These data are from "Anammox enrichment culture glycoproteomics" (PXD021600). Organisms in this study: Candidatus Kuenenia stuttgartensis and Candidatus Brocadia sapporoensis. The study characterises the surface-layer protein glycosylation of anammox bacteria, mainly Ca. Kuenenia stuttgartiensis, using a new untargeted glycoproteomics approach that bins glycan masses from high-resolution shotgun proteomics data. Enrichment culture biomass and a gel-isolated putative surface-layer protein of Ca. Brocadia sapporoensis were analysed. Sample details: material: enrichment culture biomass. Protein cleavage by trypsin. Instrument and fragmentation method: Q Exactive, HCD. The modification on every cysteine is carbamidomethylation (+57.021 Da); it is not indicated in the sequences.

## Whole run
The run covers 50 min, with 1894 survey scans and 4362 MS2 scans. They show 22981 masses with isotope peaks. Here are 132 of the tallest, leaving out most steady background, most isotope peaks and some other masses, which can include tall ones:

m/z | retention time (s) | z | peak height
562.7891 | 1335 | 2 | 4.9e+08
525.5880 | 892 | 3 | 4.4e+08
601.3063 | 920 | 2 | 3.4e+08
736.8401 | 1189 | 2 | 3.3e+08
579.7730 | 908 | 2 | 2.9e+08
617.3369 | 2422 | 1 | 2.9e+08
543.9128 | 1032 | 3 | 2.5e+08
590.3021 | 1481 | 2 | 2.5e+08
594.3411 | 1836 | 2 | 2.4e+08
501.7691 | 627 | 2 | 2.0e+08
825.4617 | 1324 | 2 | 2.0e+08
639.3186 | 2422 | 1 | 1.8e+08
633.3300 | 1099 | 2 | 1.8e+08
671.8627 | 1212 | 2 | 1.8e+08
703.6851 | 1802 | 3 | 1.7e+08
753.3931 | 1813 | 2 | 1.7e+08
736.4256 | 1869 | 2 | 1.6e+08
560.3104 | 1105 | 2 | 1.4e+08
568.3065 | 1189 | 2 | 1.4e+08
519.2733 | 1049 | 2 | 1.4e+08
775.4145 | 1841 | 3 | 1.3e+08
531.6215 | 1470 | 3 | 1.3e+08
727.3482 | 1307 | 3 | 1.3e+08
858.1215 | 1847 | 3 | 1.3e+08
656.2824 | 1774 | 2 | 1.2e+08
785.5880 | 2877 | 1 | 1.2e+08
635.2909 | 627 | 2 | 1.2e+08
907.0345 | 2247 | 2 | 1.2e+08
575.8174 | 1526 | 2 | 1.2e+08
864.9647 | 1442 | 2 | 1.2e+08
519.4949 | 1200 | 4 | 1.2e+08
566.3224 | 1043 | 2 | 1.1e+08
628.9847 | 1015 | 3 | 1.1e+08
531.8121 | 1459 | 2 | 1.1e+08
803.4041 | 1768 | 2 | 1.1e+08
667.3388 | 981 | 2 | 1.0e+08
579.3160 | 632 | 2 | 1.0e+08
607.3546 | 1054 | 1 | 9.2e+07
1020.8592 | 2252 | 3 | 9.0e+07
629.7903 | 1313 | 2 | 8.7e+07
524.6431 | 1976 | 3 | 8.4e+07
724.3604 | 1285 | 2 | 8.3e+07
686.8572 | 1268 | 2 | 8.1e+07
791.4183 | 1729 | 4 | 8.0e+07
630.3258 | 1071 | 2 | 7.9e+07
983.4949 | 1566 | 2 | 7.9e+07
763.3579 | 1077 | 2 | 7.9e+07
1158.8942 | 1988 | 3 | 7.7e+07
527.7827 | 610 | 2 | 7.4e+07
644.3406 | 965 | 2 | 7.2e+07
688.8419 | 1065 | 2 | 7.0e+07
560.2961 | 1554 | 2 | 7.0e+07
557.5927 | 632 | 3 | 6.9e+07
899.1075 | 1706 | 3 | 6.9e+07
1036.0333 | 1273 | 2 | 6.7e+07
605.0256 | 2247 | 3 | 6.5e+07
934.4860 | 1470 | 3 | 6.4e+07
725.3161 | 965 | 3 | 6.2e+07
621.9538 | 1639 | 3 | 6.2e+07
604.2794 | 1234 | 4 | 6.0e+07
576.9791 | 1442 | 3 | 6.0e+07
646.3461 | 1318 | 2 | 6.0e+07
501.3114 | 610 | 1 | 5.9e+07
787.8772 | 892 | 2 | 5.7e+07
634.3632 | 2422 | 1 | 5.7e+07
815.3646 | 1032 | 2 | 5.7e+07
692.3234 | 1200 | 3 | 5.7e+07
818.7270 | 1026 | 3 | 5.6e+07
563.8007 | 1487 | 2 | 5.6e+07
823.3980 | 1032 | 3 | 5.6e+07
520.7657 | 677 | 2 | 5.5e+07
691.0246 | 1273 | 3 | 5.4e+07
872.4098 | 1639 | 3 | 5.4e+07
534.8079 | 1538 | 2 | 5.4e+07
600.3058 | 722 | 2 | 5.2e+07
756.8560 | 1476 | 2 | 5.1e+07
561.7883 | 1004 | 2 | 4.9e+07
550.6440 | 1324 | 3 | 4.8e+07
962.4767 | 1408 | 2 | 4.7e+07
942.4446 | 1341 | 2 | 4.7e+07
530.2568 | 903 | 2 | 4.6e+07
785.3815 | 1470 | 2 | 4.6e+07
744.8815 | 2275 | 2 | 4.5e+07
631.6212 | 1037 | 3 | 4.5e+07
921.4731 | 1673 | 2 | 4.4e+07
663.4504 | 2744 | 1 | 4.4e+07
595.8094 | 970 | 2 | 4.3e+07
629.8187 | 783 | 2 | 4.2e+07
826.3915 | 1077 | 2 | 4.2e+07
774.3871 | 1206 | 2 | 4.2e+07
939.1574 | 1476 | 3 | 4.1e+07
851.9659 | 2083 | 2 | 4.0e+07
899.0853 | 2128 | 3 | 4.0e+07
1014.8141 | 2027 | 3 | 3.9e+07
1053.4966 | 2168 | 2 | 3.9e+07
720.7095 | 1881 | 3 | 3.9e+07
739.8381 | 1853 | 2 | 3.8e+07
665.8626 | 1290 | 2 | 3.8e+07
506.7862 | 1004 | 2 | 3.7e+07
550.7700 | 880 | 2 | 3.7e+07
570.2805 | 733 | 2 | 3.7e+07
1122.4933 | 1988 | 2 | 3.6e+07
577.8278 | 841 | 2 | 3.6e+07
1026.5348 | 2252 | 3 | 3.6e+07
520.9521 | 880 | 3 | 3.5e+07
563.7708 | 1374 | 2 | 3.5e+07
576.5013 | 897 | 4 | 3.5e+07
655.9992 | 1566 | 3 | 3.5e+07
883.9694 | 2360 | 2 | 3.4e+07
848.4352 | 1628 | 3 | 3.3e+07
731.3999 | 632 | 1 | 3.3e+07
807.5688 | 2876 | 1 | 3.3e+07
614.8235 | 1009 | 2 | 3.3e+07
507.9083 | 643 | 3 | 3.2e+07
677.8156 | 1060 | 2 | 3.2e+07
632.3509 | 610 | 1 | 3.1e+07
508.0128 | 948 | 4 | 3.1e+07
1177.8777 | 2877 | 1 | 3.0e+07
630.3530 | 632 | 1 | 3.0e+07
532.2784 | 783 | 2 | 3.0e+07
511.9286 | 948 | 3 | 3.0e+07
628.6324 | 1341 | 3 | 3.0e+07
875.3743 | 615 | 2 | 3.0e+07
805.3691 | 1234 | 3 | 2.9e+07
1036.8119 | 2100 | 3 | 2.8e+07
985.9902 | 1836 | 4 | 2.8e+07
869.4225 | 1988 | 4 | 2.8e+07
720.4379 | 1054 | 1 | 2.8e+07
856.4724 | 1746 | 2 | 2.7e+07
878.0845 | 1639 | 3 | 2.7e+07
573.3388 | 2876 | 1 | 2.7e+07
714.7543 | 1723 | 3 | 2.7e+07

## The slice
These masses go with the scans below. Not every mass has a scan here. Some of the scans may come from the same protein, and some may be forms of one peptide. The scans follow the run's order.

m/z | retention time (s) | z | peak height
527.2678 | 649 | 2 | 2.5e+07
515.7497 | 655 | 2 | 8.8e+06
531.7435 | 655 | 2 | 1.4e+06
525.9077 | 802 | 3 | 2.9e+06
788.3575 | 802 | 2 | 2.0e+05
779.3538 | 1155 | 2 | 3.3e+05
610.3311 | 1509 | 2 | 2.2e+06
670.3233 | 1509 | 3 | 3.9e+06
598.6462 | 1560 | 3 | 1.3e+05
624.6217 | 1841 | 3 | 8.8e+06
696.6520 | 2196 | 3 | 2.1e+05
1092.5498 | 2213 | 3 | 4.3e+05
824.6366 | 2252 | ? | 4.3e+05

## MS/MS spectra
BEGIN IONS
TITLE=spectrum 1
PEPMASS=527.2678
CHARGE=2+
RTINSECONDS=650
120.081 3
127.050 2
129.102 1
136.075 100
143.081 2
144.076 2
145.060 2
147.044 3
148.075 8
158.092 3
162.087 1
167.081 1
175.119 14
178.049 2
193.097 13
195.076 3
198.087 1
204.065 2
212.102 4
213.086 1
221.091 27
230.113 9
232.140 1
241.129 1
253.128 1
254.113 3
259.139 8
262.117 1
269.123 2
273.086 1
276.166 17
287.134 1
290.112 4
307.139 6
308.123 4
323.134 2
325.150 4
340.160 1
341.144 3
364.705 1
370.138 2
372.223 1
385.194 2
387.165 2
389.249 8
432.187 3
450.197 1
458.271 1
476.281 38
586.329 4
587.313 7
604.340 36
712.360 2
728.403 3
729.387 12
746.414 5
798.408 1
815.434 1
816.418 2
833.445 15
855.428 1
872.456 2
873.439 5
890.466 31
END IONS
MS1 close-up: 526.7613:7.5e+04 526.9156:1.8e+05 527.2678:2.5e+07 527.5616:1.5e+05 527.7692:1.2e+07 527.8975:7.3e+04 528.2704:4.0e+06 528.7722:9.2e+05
Peptide matches: unassigned

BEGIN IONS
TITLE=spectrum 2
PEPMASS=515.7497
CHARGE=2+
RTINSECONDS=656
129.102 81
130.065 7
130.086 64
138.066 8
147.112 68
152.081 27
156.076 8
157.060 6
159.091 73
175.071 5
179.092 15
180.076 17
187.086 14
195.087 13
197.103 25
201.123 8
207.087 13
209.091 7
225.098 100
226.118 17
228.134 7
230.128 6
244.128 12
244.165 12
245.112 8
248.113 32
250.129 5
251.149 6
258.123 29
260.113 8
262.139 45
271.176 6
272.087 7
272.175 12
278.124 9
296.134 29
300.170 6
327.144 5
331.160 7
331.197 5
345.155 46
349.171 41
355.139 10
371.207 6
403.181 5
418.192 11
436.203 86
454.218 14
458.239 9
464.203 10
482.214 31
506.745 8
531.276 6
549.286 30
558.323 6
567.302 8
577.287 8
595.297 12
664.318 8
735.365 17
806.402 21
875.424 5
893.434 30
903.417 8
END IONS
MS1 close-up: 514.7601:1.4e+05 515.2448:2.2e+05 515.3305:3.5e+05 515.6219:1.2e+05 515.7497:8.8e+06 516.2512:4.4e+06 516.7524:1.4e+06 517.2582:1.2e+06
Peptide matches: {"HSAWISSDK": 0.99}
What each peak is: y(1)-H2O (129.102); y(1)-NH3 (130.086); y(1) (147.112); int SS-H2O (157.060); immonium W (159.091); int SS (175.071); a(2) (197.103); int IS (201.123); b(2)-H2O (207.087); b(2) (225.098); int AW-CO (230.128); y(2)-H2O (244.128); y(2)-NH3 (245.112); int AW (258.123); y(2) (262.139); int WI-CO (272.175); b(3)-H2O (278.124); b(3) (296.134); int WI (300.170); int SAW-H2O (327.144); y(3)-H2O (331.160); int SAW (345.155); y(3) (349.171); int AWI (371.207); int ISSD (403.181); y(4)-H2O (418.192); y(4) (436.203); a(4) (454.218); int SAWI (458.239); b(4)-H2O (464.203); b(4) (482.214); parent-H2O++ (506.745); y(5)-H2O (531.276); y(5) (549.286); a(5) (567.302); b(5)-H2O (577.287); b(5) (595.297); b(6)-H2O (664.318); y(6) (735.365); y(7) (806.402); y(8)-H2O (875.424); y(8) (893.434)

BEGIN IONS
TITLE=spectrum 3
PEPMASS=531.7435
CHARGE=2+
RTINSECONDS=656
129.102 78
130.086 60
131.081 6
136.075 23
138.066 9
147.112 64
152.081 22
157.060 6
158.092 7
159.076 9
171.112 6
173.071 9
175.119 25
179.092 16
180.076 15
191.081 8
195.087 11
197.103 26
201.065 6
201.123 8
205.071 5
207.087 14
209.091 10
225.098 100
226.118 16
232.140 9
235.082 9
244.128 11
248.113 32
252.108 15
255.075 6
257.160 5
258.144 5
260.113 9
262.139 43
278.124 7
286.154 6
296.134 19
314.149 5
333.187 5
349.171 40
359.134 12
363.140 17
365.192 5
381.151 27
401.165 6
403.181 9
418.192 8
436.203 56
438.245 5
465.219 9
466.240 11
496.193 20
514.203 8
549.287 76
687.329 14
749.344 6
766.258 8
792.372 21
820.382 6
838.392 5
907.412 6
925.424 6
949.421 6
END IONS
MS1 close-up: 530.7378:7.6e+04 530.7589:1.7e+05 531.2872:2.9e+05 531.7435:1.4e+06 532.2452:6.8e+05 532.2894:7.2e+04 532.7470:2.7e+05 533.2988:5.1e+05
Compared with scan 2, this peptide measures about 31.99 Da heavier. The peaks in common include scan 2's b(2), b(3), y(1), y(2), y(3), y(4) and y(5). Shifted by that mass: that scan's b(4) to 514.203, y(7) to 838.392, y(8) to 925.424.
Peptide matches: {"HSAW(+31.99)ISSDK": 0.90}
What each peak is: y(1)-H2O (129.102); y(1)-NH3 (130.086); int SA-CO (131.081); y(1) (147.112); int SA (159.076); a(2) (197.103); int IS (201.123); b(2)-H2O (207.087); b(2) (225.098); y(2)-H2O (244.128); y(2) (262.139); b(3)-H2O (278.124); b(3) (296.134); b(5)++ (314.149); y(3) (349.171); int ISSD (403.181); y(4)-H2O (418.192); y(4) (436.203); b(4)-H2O (496.193); b(4) (514.203); y(5) (549.287); y(6)-H2O (749.344); y(7)-H2O (820.382); y(7) (838.392); y(8)-H2O (907.412); y(8) (925.424)

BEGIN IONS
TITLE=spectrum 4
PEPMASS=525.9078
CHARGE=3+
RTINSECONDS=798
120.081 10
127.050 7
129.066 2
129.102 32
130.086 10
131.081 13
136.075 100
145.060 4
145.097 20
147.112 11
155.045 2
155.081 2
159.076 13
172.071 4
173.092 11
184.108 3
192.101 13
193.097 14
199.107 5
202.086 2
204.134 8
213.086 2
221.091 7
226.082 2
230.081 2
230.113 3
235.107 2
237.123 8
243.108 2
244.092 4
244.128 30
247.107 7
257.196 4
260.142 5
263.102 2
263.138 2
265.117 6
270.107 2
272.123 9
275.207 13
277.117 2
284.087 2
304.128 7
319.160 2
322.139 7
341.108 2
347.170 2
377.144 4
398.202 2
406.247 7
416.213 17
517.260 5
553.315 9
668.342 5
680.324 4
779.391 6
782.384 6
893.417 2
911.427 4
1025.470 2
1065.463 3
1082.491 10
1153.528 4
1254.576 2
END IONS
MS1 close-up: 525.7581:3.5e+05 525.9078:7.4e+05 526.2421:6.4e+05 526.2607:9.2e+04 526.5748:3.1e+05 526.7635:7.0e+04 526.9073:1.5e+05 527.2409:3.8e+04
Peptide matches: {"TGYTAGNENDFMKK": 0.99}
What each peak is: immonium F (120.081); int AG (129.066); y(1)-H2O (129.102); y(1)-NH3 (130.086); a(2) (131.081); immonium Y (136.075); int TA-CO (145.097); y(1) (147.112); int TA-H2O (155.081); b(2) (159.076); int GN (172.071); int TA (173.092); int GY-CO (193.097); int GY (221.091); int NE-H2O (226.082); int TAG (230.113); int DF-CO (235.107); int YT-CO (237.123); int AGN (243.108); int NE (244.092); int YT-H2O (247.107); y(2)-H2O (257.196); int MK (260.142); int DF (263.102); int YT (265.117); y(2) (275.207); b(3)-H2O (304.128); b(3) (322.139); int NDF (377.144); y(3) (406.247); y(4) (553.315); y(5) (668.342); y(6) (782.384); y(7)-H2O (893.417); y(7) (911.427); y(8) (1025.470); y(9)-NH3 (1065.463); y(9) (1082.491); y(10) (1153.528); y(11) (1254.576)

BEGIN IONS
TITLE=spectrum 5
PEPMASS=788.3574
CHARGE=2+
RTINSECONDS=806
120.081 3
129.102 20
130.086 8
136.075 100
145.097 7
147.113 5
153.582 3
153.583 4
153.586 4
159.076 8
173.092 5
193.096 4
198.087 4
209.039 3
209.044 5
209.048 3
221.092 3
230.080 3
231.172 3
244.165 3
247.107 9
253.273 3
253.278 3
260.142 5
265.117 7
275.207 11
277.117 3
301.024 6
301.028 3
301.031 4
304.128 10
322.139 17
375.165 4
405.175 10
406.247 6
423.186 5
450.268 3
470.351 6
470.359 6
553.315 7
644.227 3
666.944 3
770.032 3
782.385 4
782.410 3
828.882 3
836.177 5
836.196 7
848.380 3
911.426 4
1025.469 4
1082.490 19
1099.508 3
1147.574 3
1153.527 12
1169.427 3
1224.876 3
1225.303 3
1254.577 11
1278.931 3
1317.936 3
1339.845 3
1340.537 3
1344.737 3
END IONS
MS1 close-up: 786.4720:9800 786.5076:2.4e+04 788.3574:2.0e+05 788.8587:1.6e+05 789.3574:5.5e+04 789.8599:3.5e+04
Same neutral mass as scan 4, at another charge and at about the same time. Recurring here: that scan's y(3), y(4), y(6), y(7), y(8), y(9), y(10) and y(11).
Peptide matches: {"TGYTAGNENDFMKK": 0.99}
What each peak is: immonium F (120.081); y(1)-H2O (129.102); y(1)-NH3 (130.086); immonium Y (136.075); int TA-CO (145.097); y(1) (147.113); b(2) (159.076); int TA (173.092); int GY-CO (193.096); int GY (221.092); int YT-H2O (247.107); int MK (260.142); int YT (265.117); y(2) (275.207); b(3)-H2O (304.128); b(3) (322.139); b(4)-H2O (405.175); y(3) (406.247); b(4) (423.186); y(4) (553.315); y(6) (782.385); y(7) (911.426); y(8) (1025.469); y(9) (1082.490); y(10) (1153.527); y(11) (1254.577)

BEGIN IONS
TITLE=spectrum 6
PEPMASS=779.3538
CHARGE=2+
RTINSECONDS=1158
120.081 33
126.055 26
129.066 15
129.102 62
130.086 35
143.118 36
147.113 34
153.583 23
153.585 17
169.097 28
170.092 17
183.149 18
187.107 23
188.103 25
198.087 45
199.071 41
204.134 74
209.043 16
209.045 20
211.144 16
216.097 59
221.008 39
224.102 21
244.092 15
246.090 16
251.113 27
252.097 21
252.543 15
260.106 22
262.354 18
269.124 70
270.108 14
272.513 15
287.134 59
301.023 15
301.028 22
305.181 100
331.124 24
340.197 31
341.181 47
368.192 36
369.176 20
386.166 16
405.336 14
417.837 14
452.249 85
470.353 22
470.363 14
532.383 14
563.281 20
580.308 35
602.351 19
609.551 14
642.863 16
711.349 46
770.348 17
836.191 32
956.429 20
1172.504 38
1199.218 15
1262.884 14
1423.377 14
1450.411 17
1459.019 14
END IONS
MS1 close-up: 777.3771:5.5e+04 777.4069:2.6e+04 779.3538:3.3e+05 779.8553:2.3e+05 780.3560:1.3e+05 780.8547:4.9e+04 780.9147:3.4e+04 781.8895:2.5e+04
Peptide matches: {"QSAVSENMMQFTGK": 0.99}
What each peak is: immonium F (120.081); y(1)-H2O (129.102); y(1)-NH3 (130.086); y(1) (147.113); y(2)-NH3 (187.107); a(2) (188.103); b(2)-H2O (198.087); b(2)-NH3 (199.071); y(2) (204.134); b(2) (216.097); int EN (244.092); int NM (246.090); int MQ (260.106); b(3)-H2O (269.124); b(3)-NH3 (270.108); b(3) (287.134); y(3) (305.181); int SEN (331.124); b(4)-H2O (368.192); b(4)-NH3 (369.176); y(4) (452.249); y(5)-NH3 (563.281); y(5) (580.308); y(6) (711.349); parent-H2O++ (770.348); y(8) (956.429); y(10) (1172.504)

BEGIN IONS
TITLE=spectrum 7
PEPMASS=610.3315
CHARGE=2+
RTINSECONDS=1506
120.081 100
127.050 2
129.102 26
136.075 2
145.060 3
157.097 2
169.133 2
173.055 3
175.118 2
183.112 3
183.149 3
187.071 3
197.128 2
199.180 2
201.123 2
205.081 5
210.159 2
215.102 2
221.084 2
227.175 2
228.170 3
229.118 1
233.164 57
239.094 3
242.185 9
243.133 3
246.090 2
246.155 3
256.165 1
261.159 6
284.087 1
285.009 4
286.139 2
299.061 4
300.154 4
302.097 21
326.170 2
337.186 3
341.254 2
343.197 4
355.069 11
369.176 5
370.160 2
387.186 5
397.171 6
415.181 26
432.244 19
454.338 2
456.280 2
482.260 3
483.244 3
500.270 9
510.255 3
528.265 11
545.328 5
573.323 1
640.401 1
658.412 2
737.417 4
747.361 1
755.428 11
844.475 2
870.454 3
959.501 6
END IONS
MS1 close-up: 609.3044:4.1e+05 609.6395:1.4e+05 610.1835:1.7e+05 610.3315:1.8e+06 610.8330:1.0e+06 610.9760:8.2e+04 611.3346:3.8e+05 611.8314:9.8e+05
Peptide matches: {"FLN(+0.98)GELIKVDA": 0.85}
What each peak is: immonium F (120.081); int N(+0.98)G-CO (145.060); int N(+0.98)G (173.055); y(2)-H2O (187.071); int LI-CO (199.180); int LN(+0.98)-CO (201.123); y(2) (205.081); int VD (215.102); int LI (227.175); int KV (228.170); int LN(+0.98) (229.118); a(2) (233.164); int IK (242.185); int EL (243.133); b(2) (261.159); int N(+0.98)GE-H2O (284.087); y(3)-H2O (286.139); int GEL (300.154); int N(+0.98)GE (302.097); int IKV (341.254); int KVD (343.197); int LN(+0.98)GE (415.181); y(4) (432.244); int LIKV (454.338); int IKVD (456.280); y(5) (545.328); y(6)-H2O (640.401); y(6) (658.412); y(8) (844.475); y(9) (959.501)

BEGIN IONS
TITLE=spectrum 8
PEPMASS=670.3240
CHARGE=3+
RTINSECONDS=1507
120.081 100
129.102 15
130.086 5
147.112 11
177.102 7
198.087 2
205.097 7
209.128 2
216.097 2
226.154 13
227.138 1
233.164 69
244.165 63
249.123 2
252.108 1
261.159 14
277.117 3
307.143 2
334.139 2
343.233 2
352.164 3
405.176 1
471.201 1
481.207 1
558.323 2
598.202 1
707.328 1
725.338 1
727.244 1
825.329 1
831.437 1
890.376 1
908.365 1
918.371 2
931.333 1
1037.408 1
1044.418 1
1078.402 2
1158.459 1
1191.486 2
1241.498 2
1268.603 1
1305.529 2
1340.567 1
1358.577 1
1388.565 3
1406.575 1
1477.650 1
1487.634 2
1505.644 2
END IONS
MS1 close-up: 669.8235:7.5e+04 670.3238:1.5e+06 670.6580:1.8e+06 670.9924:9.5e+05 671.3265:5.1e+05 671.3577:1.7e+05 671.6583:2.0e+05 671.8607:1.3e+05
Peptide matches: {"FIFGFEADNHCINTVPK": 0.90}
What each peak is: immonium F (120.081); y(1)-H2O (129.102); y(1)-NH3 (130.086); y(1) (147.112); int FG-CO (177.102); int NT-H2O (198.087); int FG (205.097); int NT (216.097); y(2)-H2O (226.154); y(2)-NH3 (227.138); a(2) (233.164); y(2) (244.165); int FE-CO (249.123); int NH (252.108); b(2) (261.159); int FE (277.117); int GFE (334.139); y(3) (343.233); int FGF (352.164); int GFEA (405.176); int FGFE (481.207); y(5) (558.323); y(7) (831.437); y(11) (1268.603)

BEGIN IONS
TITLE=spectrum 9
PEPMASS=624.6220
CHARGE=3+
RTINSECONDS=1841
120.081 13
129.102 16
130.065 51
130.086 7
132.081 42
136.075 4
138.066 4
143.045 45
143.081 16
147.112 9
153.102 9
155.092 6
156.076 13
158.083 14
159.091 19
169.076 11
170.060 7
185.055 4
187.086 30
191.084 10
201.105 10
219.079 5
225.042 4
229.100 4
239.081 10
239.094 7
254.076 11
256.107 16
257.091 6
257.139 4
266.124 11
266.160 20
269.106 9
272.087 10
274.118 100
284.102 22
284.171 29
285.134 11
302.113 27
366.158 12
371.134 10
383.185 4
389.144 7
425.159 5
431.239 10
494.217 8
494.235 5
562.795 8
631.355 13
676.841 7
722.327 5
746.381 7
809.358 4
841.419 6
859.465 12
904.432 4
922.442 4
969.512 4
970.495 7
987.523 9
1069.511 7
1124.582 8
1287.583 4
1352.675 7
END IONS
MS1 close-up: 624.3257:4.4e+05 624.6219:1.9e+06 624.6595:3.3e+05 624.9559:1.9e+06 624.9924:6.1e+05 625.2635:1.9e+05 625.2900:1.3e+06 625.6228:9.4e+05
Peptide matches: {"DWSMPMHQLDSLFHK": 0.98}
What each peak is: immonium F (120.081); y(1)-H2O (129.102); y(1)-NH3 (130.086); y(1) (147.112); immonium W (159.091); int SM-CO (191.084); int MP-CO (201.105); int SM (219.079); int MP (229.100); int FH-CO (257.139); int HQ (266.124); y(2)-H2O (266.160); int MH (269.106); a(2) (274.118); b(2)-H2O (284.102); y(2) (284.171); int FH (285.134); b(2) (302.113); int PMH (366.158); b(3)-H2O (371.134); b(3) (389.144); y(3) (431.239); int PMHQ (494.217); int HQLD (494.235); y(9)++ (562.795); y(5) (631.355); y(11)++ (676.841); int PMHQLD (722.327); y(6) (746.381); y(7) (859.465); y(8)-H2O (969.512); y(8)-NH3 (970.495); y(8) (987.523); y(9) (1124.582); y(11) (1352.675)

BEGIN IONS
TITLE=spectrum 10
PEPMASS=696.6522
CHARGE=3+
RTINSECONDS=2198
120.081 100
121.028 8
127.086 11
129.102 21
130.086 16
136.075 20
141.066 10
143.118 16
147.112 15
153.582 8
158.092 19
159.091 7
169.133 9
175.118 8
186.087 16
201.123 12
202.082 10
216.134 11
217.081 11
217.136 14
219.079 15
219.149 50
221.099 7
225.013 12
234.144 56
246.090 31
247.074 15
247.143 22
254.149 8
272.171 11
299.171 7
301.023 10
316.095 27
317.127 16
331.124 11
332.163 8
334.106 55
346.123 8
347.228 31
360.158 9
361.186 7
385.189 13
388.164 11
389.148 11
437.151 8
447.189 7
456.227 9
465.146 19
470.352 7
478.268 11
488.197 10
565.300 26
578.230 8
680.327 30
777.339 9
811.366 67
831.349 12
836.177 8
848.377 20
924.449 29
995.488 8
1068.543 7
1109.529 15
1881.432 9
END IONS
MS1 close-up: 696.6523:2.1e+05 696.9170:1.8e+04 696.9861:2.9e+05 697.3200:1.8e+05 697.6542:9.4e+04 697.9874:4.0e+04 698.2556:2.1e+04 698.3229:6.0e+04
Peptide matches: {"VFNSEEAAMNAIMDSMISK": 0.99}
What each peak is: immonium F (120.081); y(1)-H2O (129.102); y(1)-NH3 (130.086); y(1) (147.112); int NA-CO (158.092); int NA (186.087); int IS (201.123); int NS (202.082); y(2)-H2O (216.134); int SE (217.081); int SM (219.079); a(2) (219.149); y(2) (234.144); int MN (246.090); int MD (247.074); b(2) (247.143); int NAI (299.171); int MDS-H2O (316.095); int AMN (317.127); int NSE (331.124); int SMI (332.163); int MDS (334.106); int SEE (346.123); y(3) (347.228); int IMD (360.158); b(3) (361.186); int AAMN (388.164); int IMDS (447.189); int MDSM (465.146); y(4) (478.268); y(5) (565.300); y(6) (680.327); b(7) (777.339); y(7) (811.366); b(8)-NH3 (831.349); b(8) (848.377); y(8) (924.449); y(9) (995.488); y(10) (1109.529)

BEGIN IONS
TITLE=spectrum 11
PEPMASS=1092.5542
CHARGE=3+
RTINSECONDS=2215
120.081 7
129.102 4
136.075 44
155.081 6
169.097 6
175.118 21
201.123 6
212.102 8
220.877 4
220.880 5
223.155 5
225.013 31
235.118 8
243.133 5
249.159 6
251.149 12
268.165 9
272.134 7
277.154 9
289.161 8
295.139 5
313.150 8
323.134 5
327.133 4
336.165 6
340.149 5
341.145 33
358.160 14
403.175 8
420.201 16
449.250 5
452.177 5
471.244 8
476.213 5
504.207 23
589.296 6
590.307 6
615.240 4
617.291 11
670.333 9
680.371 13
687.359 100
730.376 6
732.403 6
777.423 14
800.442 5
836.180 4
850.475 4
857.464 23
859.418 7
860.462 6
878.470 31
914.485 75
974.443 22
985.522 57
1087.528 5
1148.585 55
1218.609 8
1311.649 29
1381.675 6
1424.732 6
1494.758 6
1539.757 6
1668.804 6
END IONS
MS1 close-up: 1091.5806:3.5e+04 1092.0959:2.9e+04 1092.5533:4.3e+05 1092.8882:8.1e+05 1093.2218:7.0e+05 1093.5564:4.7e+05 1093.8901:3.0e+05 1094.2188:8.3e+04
Peptide matches: {"TPHITSLQPGGEYLLEDLYYAGGIPAVMNR": 0.99}
What each peak is: immonium Y (136.075); int PG (155.081); int PA (169.097); y(1) (175.118); int SL (201.123); int PGG (212.102); int HI-CO (223.155); int PH (235.118); int LE (243.133); int YL-CO (249.159); int HI (251.149); int GIP (268.165); y(2)-NH3 (272.134); int YL (277.154); y(2) (289.161); int YY (327.133); b(3) (336.165); int LED-H2O (340.149); int PGGE (341.145); int LED (358.160); y(3)-NH3 (403.175); y(3) (420.201); b(4) (449.250); int LLED (471.244); int PGGEY (504.207); y(5) (590.307); int PGGEYL (617.291); y(6)-NH3 (670.333); y(6) (687.359); b(7)-H2O (732.403); y(7) (800.442); a(8) (850.475); y(8) (857.464); b(8)-H2O (860.462); b(8) (878.470); y(9) (914.485); y(10) (985.522); y(11) (1148.585); b(12) (1218.609); y(12) (1311.649); b(13) (1381.675); y(13) (1424.732); b(14) (1494.758); y(14) (1539.757); y(15) (1668.804)

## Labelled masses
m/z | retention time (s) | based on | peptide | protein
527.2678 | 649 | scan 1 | no label | -
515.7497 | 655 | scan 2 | HSAWISSDK | narG
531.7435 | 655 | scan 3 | HSAW(+31.99)ISSDK | narG
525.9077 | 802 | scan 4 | TGYTAGNENDFMKK | narG
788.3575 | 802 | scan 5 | TGYTAGNENDFMKK | narG
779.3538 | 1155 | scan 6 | QSAVSENMMQFTGK | IlvD
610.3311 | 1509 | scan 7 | FLN(+0.98)GELIKVDA | narG
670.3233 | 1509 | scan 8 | FIFGFEADNHCINTVPK | narG
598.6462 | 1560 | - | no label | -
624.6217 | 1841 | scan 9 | DWSMPMHQLDSLFHK | narG
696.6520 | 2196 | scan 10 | VFNSEEAAMNAIMDSMISK | IlvD
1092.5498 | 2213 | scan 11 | TPHITSLQPGGEYLLEDLYYAGGIPAVMNR | IlvD
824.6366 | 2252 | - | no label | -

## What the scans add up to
- Scans 2, 3, 4, 5, 7, 8 and 9: 5 peptides of Nitrite oxidoreductase subunit A (narG, Q1PZD8, Kuenenia stuttgartiensis). These scans cover residues 1020-1028, 1062-1076, 1083-1099 and 1124-1148 of its 1148 residues.
- Scans 6, 10 and 11: 3 peptides of Dihydroxy-acid dehydratase (IlvD, Q1Q7H4, Kuenenia stuttgartiensis). These scans cover residues 300-329, 389-402 and 405-423 of its 554 residues.